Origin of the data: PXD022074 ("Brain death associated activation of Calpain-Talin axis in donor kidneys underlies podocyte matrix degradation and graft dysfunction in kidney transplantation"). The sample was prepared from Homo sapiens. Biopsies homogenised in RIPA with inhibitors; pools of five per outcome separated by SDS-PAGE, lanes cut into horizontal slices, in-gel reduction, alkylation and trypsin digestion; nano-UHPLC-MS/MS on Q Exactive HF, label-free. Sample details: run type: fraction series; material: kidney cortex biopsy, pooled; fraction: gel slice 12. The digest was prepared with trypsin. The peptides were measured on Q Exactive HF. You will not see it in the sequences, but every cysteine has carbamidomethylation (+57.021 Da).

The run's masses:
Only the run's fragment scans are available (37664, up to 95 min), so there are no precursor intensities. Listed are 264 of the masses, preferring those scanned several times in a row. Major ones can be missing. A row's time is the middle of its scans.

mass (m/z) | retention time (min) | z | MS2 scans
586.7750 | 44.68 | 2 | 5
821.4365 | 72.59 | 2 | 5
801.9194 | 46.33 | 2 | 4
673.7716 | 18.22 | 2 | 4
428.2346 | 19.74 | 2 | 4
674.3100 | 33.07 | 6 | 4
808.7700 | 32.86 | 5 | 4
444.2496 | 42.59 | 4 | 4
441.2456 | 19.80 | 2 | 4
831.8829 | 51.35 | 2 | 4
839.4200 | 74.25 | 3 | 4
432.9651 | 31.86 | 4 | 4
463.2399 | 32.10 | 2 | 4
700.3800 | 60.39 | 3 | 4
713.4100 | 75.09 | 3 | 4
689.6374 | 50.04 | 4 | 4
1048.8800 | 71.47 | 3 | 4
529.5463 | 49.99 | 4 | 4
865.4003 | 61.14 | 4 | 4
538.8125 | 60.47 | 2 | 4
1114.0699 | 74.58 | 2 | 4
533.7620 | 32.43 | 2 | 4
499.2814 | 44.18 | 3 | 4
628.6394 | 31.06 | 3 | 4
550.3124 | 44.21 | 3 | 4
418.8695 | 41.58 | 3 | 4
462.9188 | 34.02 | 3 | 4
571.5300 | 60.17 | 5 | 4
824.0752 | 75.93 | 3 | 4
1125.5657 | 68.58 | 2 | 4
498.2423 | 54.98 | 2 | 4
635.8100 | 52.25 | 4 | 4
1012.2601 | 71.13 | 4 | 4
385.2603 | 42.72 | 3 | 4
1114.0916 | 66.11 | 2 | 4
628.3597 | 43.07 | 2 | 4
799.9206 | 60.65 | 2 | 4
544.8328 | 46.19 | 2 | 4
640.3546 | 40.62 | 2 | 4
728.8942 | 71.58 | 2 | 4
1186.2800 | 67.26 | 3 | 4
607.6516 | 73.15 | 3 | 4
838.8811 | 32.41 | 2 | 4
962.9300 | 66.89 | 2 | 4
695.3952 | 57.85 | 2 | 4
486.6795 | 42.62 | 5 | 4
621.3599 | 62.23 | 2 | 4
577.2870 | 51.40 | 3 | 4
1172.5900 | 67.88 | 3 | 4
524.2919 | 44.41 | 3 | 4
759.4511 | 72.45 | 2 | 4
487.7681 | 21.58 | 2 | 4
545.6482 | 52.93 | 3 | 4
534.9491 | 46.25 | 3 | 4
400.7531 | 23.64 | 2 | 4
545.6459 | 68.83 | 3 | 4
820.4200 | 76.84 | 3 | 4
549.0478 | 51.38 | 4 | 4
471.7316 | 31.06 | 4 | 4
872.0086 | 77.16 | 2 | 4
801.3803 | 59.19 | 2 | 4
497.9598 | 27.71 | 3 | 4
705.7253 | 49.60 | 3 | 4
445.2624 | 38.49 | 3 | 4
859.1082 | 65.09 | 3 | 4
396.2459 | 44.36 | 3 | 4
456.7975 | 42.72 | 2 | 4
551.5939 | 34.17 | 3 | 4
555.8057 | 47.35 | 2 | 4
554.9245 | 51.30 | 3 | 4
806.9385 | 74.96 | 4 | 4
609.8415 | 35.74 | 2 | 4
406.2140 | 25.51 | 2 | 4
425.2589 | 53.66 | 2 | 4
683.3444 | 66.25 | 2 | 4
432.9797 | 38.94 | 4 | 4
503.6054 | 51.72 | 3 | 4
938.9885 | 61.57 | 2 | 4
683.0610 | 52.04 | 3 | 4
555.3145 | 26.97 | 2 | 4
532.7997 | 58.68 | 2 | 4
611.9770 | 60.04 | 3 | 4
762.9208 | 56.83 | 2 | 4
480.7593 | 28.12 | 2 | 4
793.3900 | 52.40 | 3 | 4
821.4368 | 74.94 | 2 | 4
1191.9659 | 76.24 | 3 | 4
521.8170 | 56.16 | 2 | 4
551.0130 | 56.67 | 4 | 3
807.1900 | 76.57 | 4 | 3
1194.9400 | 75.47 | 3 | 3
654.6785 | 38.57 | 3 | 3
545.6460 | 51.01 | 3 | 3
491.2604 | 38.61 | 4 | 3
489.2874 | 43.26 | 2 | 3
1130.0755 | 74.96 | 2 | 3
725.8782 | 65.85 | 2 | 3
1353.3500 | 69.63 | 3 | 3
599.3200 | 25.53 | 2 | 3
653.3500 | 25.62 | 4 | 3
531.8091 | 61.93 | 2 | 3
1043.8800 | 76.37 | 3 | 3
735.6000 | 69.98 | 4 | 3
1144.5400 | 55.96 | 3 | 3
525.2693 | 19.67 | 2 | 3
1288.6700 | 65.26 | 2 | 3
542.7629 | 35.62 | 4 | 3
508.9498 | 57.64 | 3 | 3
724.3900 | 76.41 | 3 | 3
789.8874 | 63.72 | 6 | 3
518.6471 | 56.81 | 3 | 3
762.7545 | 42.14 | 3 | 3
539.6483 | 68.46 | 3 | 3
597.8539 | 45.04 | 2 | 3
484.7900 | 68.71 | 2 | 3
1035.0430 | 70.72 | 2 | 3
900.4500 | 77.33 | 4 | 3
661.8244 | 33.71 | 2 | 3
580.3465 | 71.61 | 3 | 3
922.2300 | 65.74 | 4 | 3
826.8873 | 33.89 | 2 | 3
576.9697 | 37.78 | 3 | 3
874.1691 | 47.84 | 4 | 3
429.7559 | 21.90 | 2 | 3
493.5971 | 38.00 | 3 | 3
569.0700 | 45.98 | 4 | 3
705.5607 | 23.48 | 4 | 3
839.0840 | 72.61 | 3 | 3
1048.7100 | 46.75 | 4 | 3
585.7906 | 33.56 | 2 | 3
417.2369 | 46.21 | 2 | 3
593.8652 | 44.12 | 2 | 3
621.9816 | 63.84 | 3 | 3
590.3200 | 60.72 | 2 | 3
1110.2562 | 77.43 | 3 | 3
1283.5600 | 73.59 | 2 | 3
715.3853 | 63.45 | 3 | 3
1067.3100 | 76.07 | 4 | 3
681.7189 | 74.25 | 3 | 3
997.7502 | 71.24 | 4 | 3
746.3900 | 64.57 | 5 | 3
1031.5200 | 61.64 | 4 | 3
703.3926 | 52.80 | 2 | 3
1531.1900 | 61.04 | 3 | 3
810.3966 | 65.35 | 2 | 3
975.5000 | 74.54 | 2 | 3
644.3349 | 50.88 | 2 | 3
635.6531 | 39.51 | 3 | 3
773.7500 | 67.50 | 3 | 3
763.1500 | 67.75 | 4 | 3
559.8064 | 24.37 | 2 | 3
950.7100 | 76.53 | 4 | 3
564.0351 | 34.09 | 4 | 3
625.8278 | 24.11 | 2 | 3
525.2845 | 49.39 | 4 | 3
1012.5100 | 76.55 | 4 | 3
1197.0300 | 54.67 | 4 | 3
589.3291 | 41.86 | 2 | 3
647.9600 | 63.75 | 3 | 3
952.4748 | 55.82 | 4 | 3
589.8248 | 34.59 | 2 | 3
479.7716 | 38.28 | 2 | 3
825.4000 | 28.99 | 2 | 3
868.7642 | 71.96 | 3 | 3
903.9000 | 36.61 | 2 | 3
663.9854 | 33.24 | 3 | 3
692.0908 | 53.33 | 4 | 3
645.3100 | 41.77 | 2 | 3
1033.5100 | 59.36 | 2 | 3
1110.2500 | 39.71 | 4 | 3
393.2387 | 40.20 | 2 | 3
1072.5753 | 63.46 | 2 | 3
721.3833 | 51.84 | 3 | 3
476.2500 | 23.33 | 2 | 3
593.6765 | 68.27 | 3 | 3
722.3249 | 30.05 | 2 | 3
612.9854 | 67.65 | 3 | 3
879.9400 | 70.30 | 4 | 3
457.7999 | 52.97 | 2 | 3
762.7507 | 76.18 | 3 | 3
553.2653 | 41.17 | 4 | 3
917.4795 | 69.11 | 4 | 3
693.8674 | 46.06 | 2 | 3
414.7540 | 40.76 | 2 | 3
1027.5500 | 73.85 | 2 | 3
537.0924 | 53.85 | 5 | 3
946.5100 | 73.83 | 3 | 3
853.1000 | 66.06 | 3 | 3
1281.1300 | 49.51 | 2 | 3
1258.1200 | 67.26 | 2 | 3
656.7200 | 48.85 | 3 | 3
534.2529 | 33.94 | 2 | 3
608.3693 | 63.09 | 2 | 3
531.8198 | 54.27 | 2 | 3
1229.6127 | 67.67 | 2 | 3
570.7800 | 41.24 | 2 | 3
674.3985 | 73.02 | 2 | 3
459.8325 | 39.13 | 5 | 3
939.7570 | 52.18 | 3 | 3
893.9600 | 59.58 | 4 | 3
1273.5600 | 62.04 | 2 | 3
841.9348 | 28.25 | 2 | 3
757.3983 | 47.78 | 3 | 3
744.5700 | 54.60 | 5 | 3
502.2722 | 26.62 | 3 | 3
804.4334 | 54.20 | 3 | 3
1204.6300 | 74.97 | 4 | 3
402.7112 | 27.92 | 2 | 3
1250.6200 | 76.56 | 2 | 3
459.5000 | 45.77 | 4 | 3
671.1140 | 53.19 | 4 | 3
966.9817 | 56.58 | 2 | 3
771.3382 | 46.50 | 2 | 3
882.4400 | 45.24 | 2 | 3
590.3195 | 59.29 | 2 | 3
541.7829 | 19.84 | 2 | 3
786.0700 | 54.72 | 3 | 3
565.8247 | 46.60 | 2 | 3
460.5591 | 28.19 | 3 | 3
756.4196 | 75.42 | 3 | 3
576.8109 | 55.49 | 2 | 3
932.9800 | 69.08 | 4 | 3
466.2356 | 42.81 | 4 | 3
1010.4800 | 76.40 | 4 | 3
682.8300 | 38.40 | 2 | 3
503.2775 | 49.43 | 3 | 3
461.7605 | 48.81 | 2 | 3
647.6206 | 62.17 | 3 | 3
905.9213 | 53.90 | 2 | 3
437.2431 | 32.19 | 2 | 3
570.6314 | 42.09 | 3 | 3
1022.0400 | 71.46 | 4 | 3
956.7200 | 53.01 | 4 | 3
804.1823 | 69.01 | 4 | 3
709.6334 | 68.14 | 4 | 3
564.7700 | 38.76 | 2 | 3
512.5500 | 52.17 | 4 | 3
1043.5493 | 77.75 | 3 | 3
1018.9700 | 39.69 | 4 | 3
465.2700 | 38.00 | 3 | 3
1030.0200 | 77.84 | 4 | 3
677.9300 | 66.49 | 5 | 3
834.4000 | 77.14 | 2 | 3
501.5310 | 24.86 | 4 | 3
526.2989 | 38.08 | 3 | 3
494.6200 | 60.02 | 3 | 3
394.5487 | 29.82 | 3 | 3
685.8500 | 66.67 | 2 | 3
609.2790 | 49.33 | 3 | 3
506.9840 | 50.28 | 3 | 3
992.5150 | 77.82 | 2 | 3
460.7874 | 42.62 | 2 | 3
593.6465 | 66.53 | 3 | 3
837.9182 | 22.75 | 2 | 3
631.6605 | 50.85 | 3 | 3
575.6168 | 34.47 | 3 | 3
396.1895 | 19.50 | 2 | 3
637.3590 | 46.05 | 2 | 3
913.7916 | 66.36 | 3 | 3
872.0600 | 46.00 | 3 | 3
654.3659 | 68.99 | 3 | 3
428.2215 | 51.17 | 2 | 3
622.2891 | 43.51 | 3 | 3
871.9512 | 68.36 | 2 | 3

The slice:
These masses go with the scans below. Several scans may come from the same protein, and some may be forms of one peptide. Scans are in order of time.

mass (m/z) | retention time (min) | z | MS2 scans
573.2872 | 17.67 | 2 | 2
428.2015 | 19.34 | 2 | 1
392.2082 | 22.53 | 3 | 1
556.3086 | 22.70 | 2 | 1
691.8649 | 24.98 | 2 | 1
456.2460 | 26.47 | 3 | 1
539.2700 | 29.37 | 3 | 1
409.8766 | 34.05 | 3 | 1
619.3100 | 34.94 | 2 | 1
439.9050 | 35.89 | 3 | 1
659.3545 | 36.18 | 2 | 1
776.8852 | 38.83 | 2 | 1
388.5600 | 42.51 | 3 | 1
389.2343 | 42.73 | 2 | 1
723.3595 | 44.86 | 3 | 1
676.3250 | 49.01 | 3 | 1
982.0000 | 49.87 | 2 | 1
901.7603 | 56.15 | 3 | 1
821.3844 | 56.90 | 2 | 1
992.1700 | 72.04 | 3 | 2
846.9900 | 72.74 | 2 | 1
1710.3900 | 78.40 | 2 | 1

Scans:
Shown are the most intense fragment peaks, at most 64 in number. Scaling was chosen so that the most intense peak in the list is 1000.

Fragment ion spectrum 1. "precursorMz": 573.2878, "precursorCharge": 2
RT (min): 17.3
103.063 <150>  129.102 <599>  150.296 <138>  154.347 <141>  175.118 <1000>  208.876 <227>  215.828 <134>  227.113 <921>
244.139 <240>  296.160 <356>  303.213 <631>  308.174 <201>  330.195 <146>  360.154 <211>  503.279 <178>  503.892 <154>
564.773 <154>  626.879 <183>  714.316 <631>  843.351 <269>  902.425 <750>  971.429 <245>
Possible sequences:
* SRPNSGDEKR (0.90)
From: Cytokine-like nuclear factor N-PAC (GLYR1, Q49A26)
Peaks accounted for: y1 175.12; b2-NH3 227.11; b2 244.14; y2 303.21; p-NH3^2 564.77; b7 714.32; b8 843.35; y8 902.43

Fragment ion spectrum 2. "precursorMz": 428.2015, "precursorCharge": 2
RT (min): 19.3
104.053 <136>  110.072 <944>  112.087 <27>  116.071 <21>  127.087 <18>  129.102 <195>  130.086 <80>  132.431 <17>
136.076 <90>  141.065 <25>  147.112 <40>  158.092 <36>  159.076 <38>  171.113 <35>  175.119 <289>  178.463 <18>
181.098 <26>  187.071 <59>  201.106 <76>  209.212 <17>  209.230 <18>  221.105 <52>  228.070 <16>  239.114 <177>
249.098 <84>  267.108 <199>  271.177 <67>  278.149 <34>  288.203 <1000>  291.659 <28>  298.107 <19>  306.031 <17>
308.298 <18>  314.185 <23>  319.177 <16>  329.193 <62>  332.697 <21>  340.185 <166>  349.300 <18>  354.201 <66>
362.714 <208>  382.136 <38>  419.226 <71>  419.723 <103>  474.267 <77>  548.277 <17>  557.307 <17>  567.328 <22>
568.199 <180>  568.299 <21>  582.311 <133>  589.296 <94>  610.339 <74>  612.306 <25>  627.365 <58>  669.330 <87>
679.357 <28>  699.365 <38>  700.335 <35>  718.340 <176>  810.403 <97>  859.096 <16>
Possible sequences:
* HEDADIR (0.99)
From: Beta-glucuronidase (GUSB, P08236)
Peaks accounted for: imm. H 110.07; imm. R-NH3 112.09; y1-NH3 158.09; int. DA-CO 159.08; y1 175.12; int. DA 187.07; a2 239.11; b2-H2O 249.10; b2 267.11; y2-NH3 271.18; y2 288.20; b3 382.14; y4 474.27; b5 568.20; y5 589.30; y6 718.34

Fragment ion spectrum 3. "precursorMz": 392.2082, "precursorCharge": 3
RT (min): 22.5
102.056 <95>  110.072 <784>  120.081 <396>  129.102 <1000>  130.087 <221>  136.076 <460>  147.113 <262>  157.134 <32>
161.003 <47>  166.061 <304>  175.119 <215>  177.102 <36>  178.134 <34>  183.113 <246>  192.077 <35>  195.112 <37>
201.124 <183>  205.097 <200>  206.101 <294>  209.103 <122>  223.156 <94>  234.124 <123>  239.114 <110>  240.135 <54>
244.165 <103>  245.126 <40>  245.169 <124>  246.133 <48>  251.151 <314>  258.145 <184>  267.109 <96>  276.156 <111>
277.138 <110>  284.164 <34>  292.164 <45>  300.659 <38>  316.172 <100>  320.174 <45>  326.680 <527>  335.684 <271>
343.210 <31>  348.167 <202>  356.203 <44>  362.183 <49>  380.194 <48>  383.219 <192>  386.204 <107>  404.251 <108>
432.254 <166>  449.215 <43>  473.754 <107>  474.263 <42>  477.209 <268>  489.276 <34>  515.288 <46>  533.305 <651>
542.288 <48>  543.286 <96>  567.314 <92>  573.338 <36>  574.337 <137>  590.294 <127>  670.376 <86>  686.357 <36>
Possible sequences:
* EVHELYKEK (0.99)
From: RNA-binding protein RO60 (RO60, P10155)
Peaks accounted for: a1 102.06; imm. H 110.07; y1-H2O 129.10; y1-NH3 130.09; imm. Y 136.08; y1 147.11; a2 201.12; y2-H2O 258.15; y2 276.16; y4^2 284.16; y7^3 316.17; b3-H2O 348.17; int. HEL-H2O 362.18; int. HEL 380.19; p-H2O^3 386.20; y3 404.25; y7^2 473.75; b4-H2O 477.21; y4 567.31; b5-H2O 590.29

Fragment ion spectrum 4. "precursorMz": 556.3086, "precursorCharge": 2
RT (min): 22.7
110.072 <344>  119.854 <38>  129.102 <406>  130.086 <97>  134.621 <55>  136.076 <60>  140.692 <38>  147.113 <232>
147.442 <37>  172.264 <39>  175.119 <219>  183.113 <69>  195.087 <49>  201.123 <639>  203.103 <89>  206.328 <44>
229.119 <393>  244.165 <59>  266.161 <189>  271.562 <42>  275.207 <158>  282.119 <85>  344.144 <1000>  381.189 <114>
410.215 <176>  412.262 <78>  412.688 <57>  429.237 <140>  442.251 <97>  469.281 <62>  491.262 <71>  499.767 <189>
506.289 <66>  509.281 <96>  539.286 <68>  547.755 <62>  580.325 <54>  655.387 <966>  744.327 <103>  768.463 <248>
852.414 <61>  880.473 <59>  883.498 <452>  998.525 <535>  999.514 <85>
Possible sequences:
* IDDIVSGHKK (0.99)
From: T-complex protein 1 subunit gamma (CCT3, P49368)
Peaks accounted for: imm. H 110.07; y1-H2O 129.10; y1-NH3 130.09; y1 147.11; int. GH 195.09; a2 201.12; b2 229.12; int. HK 266.16; y2 275.21; int. SGH 282.12; b3 344.14; int. VSGH 381.19; int. SGHK 410.22; y3 412.26; y8^2 442.25; y9^2 499.77; y6 655.39; y8 883.50; y9 998.53

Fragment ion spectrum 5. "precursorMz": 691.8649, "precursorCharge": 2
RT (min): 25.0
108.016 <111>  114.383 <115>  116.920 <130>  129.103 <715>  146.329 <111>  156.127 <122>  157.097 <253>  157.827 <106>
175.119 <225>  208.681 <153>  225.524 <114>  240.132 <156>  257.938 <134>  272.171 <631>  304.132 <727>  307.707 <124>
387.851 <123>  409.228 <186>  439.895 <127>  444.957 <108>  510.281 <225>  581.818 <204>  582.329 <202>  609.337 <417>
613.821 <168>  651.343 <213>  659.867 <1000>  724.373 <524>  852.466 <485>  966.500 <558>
Possible sequences:
* GVM[Oxidation]INKDVTHPR (0.99)
From: T-complex protein 1 subunit gamma (CCT3, P49368)
Peaks accounted for: a2 129.10; b2 157.10; y1 175.12; b3-CH4SO 240.13; y2 272.17; b3 304.13; y3 409.23; y4 510.28; y10-CH4SO^2 581.82; y5 609.34; y10^2 613.82; p-CH4SO^2 659.87; y6 724.37; y7 852.47; y8 966.50

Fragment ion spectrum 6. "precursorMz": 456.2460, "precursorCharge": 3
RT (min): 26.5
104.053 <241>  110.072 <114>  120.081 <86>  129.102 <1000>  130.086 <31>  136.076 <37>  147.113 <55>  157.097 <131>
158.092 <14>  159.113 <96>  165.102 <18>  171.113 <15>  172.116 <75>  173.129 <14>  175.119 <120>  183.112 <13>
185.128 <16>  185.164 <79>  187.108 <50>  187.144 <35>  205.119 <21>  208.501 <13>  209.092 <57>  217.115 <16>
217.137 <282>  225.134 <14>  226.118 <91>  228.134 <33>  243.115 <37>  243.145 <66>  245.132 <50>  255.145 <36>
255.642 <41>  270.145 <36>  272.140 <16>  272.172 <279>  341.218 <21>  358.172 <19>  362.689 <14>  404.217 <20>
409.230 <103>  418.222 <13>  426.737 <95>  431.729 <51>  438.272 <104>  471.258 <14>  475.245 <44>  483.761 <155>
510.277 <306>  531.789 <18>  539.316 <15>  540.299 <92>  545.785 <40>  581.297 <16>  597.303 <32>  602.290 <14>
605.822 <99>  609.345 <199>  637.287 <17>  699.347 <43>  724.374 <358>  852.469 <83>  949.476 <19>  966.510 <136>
Relative to scan 5, the neutral mass is about 16.00 Da lighter. The peaks in common include scan 5's y1, y2, y3, y4, y5, y6, y7 and y8. Moved by the same mass, divided by the ion's charge: scan 5's y10^2 to 605.82.
Possible sequences:
* GVMINKDVTHPR (0.99)
From: T-complex protein 1 subunit gamma (CCT3, P49368)
Peaks accounted for: imm. M 104.05; imm. H 110.07; a2 129.10; b2 157.10; y1-NH3 158.09; y1 175.12; y3^2 205.12; int. MI-CO 217.14; int. IN 228.13; int. NK 243.15; int. MI 245.13; y2-NH3 255.15; y4^2 255.64; y2 272.17; int. NKD 358.17; y6^2 362.69; y10^3 404.22; y3 409.23; y7-NH3^2 418.22; y7^2 426.74; int. INKD 471.26; y8-NH3^2 475.25; y8^2 483.76; y4 510.28; y9-NH3^2 531.79; y9^2 540.30; y10-NH3^2 597.30; y10^2 605.82; y5 609.35; y6 724.37; y7 852.47; y8-NH3 949.48; y8 966.51

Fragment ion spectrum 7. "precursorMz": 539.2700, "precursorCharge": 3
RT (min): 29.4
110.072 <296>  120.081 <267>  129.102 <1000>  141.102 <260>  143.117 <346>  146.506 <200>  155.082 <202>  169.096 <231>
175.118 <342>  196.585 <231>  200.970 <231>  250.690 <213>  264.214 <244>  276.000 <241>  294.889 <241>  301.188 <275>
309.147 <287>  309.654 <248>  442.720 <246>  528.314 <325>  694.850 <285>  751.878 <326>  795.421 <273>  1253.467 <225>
Possible sequences: unknown

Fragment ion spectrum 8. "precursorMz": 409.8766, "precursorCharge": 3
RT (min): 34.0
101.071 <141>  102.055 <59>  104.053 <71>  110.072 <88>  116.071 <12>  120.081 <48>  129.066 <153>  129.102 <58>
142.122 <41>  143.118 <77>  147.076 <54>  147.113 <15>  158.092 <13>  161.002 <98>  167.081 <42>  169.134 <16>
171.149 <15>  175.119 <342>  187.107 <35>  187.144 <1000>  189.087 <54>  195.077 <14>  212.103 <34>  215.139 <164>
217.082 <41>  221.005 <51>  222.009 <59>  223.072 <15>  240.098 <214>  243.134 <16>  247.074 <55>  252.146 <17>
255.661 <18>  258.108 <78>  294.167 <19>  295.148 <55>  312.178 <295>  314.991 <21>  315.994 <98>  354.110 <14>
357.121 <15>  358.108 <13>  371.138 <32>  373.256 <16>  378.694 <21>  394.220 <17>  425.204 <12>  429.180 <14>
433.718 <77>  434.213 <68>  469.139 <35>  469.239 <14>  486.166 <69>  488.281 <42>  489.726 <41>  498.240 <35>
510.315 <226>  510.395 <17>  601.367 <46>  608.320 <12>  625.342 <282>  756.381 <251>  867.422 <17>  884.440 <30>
Possible sequences:
* TLEQMDVVHR (0.99)
From: Dipeptidase 1 (DPEP1, P16444)
Peaks accounted for: imm. Q 101.07; imm. E 102.06; imm. M 104.05; imm. H 110.07; y1-NH3 158.09; y1 175.12; a2 187.14; b2 215.14; int. EQ-H2O 240.10; int. LE 243.13; int. MD 247.07; y4^2 255.66; int. EQ 258.11; y2-H2O 294.17; y2-NH3 295.15; y2 312.18; y6^2 378.69; y3-NH3 394.22; y7-H2O^2 433.72; y7-NH3^2 434.21; y8-H2O^2 498.24; y4 510.32; y5-NH3 608.32; y5 625.34; y6 756.38; y7-NH3 867.42; y7 884.44

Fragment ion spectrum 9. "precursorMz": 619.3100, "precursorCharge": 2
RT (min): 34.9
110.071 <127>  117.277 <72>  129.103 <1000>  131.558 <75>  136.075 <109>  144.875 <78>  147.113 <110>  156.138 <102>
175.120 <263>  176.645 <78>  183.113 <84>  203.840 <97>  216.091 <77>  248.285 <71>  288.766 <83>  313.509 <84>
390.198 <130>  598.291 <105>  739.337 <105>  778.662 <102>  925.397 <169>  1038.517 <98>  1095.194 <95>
Possible sequences:
* KAIADWYNEK (0.90)
From: RNA-binding protein RO60 (RO60, P10155)
Peaks accounted for: y1-H2O 129.10; imm. Y 136.08; y1 147.11; b2-NH3 183.11; y3 390.20; y5 739.34; y7 925.40

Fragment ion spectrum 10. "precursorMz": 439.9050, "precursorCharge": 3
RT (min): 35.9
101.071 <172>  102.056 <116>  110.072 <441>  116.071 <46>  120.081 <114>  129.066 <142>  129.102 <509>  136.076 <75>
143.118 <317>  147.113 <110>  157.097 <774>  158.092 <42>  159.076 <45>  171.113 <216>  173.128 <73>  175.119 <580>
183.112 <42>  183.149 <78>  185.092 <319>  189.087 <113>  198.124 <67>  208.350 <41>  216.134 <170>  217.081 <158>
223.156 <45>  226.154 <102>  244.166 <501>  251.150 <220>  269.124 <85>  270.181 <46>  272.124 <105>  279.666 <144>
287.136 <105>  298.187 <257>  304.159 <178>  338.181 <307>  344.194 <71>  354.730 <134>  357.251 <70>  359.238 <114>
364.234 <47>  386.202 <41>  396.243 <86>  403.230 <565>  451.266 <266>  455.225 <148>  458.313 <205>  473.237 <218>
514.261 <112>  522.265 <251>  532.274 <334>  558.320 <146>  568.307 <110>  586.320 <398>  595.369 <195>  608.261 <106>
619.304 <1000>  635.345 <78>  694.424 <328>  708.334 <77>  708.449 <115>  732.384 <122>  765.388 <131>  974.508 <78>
Possible sequences:
* GASKEILSEVER (0.99)
From: T-complex protein 1 subunit gamma (CCT3, P49368)
Peaks accounted for: a2 101.07; imm. E 102.06; b2 129.07; y1-NH3 158.09; y1 175.12; y2-NH3 287.14; y2 304.16; b4 344.19; y3-NH3 386.20; y3 403.23; b5-H2O 455.23; b5 473.24; y4-H2O 514.26; y4 532.27; a6 558.32; b6-H2O 568.31; b6 586.32; y5 619.30; y6 732.38; y8 974.51

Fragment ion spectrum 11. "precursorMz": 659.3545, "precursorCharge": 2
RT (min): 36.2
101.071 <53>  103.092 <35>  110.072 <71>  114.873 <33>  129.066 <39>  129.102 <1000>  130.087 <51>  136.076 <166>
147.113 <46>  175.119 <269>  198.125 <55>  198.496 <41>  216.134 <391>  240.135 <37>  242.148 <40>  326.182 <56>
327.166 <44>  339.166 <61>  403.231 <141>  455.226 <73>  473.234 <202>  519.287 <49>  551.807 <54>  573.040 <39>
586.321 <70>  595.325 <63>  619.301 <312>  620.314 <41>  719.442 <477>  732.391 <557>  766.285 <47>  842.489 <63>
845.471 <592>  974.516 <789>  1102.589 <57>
Same neutral mass as scan 10, at another charge and at about the same time. Shared peaks include scan 10's b2, b5, b6, y1, y3, y5, y6 and y8.
Possible sequences:
* GASKEILSEVER (0.99)
From: T-complex protein 1 subunit gamma (CCT3, P49368)
Peaks accounted for: a2 101.07; b2 129.07; y1 175.12; int. SK-H2O 198.13; int. SK 216.13; b4-H2O 326.18; b4-NH3 327.17; y3 403.23; b5-H2O 455.23; b5 473.23; y9^2 551.81; b6 586.32; y10^2 595.33; y5 619.30; y6 732.39; y7 845.47; y8 974.52

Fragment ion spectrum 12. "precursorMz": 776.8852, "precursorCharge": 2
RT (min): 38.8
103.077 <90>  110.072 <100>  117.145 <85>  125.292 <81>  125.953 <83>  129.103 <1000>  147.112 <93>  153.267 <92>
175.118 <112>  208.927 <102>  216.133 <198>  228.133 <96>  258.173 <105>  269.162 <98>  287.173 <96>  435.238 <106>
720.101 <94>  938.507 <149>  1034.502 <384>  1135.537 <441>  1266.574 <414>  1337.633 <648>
Possible sequences:
* SKAMTGVEQWPYR (0.99)
From: T-complex protein 1 subunit gamma (CCT3, P49368)
Peaks accounted for: y1 175.12; b2 216.13; b3-H2O 269.16; b3 287.17; y3 435.24; y8 1034.50; y9 1135.54; y10 1266.57; y11 1337.63

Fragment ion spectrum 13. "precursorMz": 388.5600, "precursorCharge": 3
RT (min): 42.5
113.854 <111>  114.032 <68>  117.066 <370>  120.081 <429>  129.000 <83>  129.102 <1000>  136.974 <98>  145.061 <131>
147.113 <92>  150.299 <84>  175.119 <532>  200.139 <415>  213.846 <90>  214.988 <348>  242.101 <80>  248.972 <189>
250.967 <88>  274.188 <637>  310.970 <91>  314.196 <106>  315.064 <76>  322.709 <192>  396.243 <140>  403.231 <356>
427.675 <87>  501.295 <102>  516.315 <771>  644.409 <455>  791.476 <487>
Possible sequences:
* GSNLFKLEVR via the M+1 peak (0.99)
From: Beta-glucuronidase (GUSB, P08236)
Peaks accounted for: a2 117.07; imm. F 120.08; b2 145.06; y1 175.12; y2 274.19; y5-NH3^2 314.20; y5^2 322.71; y6^2 396.24; y3 403.23; y8-NH3^2 501.30; y4 516.32; y5 644.41; y6 791.48

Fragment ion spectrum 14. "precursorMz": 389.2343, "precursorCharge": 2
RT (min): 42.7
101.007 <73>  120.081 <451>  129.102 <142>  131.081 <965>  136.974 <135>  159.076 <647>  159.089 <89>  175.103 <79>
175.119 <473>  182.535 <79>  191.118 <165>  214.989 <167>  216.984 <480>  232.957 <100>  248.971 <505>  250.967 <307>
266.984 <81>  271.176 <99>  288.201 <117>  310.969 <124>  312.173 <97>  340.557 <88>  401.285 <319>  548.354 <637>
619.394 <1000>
Possible sequences:
* SAAFLLR (0.99)
From: Beta-glucuronidase (GUSB, P08236) (or a close relative)
Peaks accounted for: imm. F 120.08; a2 131.08; b2 159.08; y1 175.12; y2-NH3 271.18; y2 288.20; y3 401.29; y4 548.35; y5 619.39

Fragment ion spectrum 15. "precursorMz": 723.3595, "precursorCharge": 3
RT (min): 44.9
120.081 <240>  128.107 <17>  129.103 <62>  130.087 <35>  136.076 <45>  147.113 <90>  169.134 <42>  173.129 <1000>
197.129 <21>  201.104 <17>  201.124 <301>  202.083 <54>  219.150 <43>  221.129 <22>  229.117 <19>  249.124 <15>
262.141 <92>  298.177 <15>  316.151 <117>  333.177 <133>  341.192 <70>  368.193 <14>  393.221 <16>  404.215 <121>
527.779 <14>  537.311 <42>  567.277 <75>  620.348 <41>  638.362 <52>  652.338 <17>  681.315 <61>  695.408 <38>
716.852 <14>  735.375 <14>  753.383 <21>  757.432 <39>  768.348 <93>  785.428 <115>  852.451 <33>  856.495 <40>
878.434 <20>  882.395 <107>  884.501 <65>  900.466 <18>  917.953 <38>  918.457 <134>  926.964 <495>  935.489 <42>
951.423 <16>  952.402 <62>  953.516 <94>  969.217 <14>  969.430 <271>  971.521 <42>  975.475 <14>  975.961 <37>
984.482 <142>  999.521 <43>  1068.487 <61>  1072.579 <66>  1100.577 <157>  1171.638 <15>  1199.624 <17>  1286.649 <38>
Possible sequences:
* SLDPSRPVTFVSNSNYAADK (0.99)
From: Beta-glucuronidase (GUSB, P08236)
Peaks accounted for: imm. F 120.08; y1-H2O 129.10; y1-NH3 130.09; imm. Y 136.08; y1 147.11; int. PV-CO 169.13; a2 173.13; int. PV 197.13; b2 201.12; int. SN 202.08; int. TF-CO 221.13; int. LD 229.12; int. TF 249.12; y2 262.14; int. PVT 298.18; b3 316.15; y3 333.18; int. PSR 341.19; b7-H2O^2 368.19; y4 404.22; int. PSRPV 537.31; y5 567.28; int. PSRPVT 638.36; y6 681.32; b7-H2O 735.38; b7 753.38; y7 768.35; b8 852.45; y16^2 878.43; y8 882.40; y17-H2O^2 917.95; b17^2 918.46; y17^2 926.96; b9-H2O 935.49; y9-H2O 951.42; y9-NH3 952.40; b9 953.52; y9 969.43; y18-H2O^2 975.48; y18-NH3^2 975.96; y18^2 984.48; y10 1068.49; a10 1072.58; b10 1100.58; b11 1199.62; b12 1286.65

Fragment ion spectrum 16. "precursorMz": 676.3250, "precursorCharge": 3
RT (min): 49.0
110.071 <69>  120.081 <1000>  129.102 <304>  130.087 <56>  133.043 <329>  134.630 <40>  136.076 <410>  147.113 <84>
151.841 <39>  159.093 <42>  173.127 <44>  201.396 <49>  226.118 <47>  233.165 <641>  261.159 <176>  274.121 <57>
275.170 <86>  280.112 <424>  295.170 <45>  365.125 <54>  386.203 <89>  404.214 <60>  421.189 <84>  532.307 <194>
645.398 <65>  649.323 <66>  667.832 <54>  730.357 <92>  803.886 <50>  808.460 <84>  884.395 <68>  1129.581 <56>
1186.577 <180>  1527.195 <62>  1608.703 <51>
Possible sequences:
* FLCFGSEGGTYYIKEQK (0.99)
From: RNA-binding protein RO60 (RO60, P10155)
Peaks accounted for: imm. F 120.08; y1-H2O 129.10; y1-NH3 130.09; imm. C(cam) 133.04; imm. Y 136.08; y1 147.11; a2 233.17; b2 261.16; int. LC 274.12; y2 275.17; int. CFG 365.13; y3-H2O 386.20; y3 404.21; b3 421.19; y4 532.31; y5 645.40; y11-H2O^2 649.32; y13^2 730.36; y14^2 803.89; y6 808.46; y9 1129.58

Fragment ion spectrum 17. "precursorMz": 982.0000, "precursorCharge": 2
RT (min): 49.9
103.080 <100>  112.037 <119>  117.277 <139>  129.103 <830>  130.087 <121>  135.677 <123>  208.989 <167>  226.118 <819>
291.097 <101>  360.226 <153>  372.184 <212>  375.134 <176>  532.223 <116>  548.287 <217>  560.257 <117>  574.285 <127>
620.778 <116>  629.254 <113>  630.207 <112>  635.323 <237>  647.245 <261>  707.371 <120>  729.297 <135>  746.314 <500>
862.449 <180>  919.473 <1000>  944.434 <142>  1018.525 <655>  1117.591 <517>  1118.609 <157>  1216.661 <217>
Possible sequences:
* QSDRCVVLSDPLKDSSR via the M+1 peak (0.50)
From: Trafficking protein particle complex subunit 10 (TRAPPC10, P48553), if the peptide is right
Peaks accounted for: y5-H2O 574.29; b11-NH3^2 620.78; b5-H2O 629.25; b5 647.25; b6-NH3 729.30; b6 746.31; y10 1117.59; y11 1216.66

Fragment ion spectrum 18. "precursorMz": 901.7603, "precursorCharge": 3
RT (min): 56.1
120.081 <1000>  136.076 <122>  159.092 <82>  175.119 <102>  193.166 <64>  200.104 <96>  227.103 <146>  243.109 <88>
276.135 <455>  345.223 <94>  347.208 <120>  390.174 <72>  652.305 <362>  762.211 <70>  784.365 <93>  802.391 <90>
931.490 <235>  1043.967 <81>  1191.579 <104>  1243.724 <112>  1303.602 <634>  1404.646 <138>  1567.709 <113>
Possible sequences:
* AGFVGGQFWSVYTPCDTQNKDAVR (0.90)
From: Dipeptidase 1 (DPEP1, P16444)
Peaks accounted for: imm. F 120.08; imm. Y 136.08; imm. W 159.09; y1 175.12; int. QN 243.11; b3 276.14; y3 345.22; int. GGQF 390.17; y11^2 652.31; y13^2 784.37; y8 931.49; y11 1303.60; y12 1404.65; y13 1567.71

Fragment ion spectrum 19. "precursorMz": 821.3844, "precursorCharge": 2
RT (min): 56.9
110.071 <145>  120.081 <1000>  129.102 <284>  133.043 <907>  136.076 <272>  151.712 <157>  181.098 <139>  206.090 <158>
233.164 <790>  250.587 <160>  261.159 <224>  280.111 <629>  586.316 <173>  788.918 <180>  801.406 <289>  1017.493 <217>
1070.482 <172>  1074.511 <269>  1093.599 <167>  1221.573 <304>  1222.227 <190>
Possible sequences:
* FLCFGSEGGTYYIK (0.90)
From: RNA-binding protein RO60 (RO60, P10155)
Peaks accounted for: imm. F 120.08; y1-H2O 129.10; imm. C(cam) 133.04; imm. Y 136.08; a2 233.16; b2 261.16; y4 586.32; y7 801.41; y9 1017.49; y10 1074.51; y11 1221.57

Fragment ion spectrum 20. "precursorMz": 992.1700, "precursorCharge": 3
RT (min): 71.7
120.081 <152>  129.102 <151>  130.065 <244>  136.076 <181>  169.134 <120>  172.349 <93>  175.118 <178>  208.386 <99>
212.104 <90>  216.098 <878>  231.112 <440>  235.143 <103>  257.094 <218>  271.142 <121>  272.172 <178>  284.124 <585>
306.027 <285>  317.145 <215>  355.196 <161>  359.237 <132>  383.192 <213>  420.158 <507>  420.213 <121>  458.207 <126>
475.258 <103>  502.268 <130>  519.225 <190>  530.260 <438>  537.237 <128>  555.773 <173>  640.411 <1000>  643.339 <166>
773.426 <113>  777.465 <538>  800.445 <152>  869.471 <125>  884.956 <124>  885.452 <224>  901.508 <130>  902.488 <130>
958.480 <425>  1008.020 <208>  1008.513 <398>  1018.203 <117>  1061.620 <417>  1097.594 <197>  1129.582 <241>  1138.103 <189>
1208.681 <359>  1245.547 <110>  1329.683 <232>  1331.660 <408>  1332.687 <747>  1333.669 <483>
Possible sequences:
* TNTPADVFIVFTDNETFAGGVHPAIALR via the M+1 peak (0.50)
From: RNA-binding protein RO60 (RO60, P10155), if the peptide is right
Peaks accounted for: imm. F 120.08; y1 175.12; b2 216.10; int. PAD 284.12; b3 317.15; y3 359.24; int. PADV 383.19; int. DVFI 475.26; int. PADVF 530.26; y6 640.41; int. PADVFI 643.34; y7 777.47; y17^2 884.96; y17^2 13C 885.45; y18^2 958.48; y19^2 1008.02; y19^2 13C 1008.51; y11 1061.62; y21-NH3^2 1129.58; y21^2 1138.10; y12 1208.68

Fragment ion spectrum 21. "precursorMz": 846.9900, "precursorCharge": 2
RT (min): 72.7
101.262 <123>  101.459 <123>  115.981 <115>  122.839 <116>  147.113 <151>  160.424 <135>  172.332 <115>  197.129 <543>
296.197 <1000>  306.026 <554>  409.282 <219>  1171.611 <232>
Possible sequences:
* [Delta:H(2)C(2)]-LGVLIDLAHVSVATMK (0.40)
From: Dipeptidase 1 (DPEP1, P16444), if the peptide is right
Peaks accounted for: y1 147.11; b2 197.13; b3 296.20; b4 409.28; y11 1171.61

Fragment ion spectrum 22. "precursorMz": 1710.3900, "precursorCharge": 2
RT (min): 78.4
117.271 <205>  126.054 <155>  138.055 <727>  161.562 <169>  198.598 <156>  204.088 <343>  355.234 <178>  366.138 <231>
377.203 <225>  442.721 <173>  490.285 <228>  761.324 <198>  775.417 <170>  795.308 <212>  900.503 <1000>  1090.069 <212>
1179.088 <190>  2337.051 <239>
Possible sequences:
* ILQMEEEYIQQLCEDIIQLKPDVVITEK via the M+2 peak (0.55)
From: T-complex protein 1 subunit gamma (CCT3, P49368), if the peptide is right
Peaks accounted for: b3 355.23; y3 377.20; y4 490.29; y8 900.50

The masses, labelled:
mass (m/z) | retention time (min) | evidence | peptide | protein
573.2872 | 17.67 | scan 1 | SRPNSGDEKR | GLYR1
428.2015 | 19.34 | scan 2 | HEDADIR | GUSB
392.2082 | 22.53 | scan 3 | EVHELYKEK | RO60
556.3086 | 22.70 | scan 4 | IDDIVSGHKK | CCT3
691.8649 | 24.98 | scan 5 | GVM[Oxidation]INKDVTHPR | CCT3
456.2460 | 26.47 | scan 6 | GVMINKDVTHPR | CCT3
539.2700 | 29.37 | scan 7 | no label | -
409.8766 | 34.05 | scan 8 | TLEQMDVVHR | DPEP1
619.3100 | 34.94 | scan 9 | KAIADWYNEK | RO60
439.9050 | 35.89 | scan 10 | GASKEILSEVER | CCT3
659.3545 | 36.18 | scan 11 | GASKEILSEVER | CCT3
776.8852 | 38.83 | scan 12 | SKAMTGVEQWPYR | CCT3
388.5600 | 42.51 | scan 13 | GSNLFKLEVR via the M+1 peak | GUSB
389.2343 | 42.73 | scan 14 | SAAFLLR | GUSB (or a close relative)
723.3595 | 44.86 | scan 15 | SLDPSRPVTFVSNSNYAADK | GUSB
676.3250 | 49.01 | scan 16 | FLCFGSEGGTYYIKEQK | RO60
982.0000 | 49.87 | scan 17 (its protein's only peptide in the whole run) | QSDRCVVLSDPLKDSSR via the M+1 peak (only a guess) | TRAPPC10, if the peptide is right (rests on one peptide)
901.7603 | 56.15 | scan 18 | AGFVGGQFWSVYTPCDTQNKDAVR | DPEP1
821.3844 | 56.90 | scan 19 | FLCFGSEGGTYYIK | RO60
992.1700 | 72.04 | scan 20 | TNTPADVFIVFTDNETFAGGVHPAIALR via the M+1 peak (uncertain) | RO60, if the peptide is right
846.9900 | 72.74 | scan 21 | [Delta:H(2)C(2)]-LGVLIDLAHVSVATMK (only a guess) | DPEP1, if the peptide is right
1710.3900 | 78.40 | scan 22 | ILQMEEEYIQQLCEDIIQLKPDVVITEK via the M+2 peak (uncertain) | CCT3, if the peptide is right

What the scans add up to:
- Scans 2, 13, 14 and 15: 4 peptides of Beta-glucuronidase (GUSB, P08236). These scans cover residues 252-261, 351-357, 472-491 and 617-623 of its 651 residues. 1 of the peptides could also come from a close relative.
- Scans 3, 9, 16 and 19: 4 peptides of RNA-binding protein RO60 (RO60, P10155). These scans cover residues 36-52, 150-159 and 208-216 of its 538 residues. Scan 20 may belong here too.
- Scans 4, 5, 6, 10, 11 and 12: 4 peptides of T-complex protein 1 subunit gamma (CCT3, P49368). These scans cover residues 217-228, 378-389, 426-438 and 519-528 of its 545 residues. Scan 22 may belong here too.
- Scans 8 and 18: 2 peptides of Dipeptidase 1 (DPEP1, P16444). These scans cover residues 73-96 and 98-107 of its 411 residues. Scan 21 may belong here too.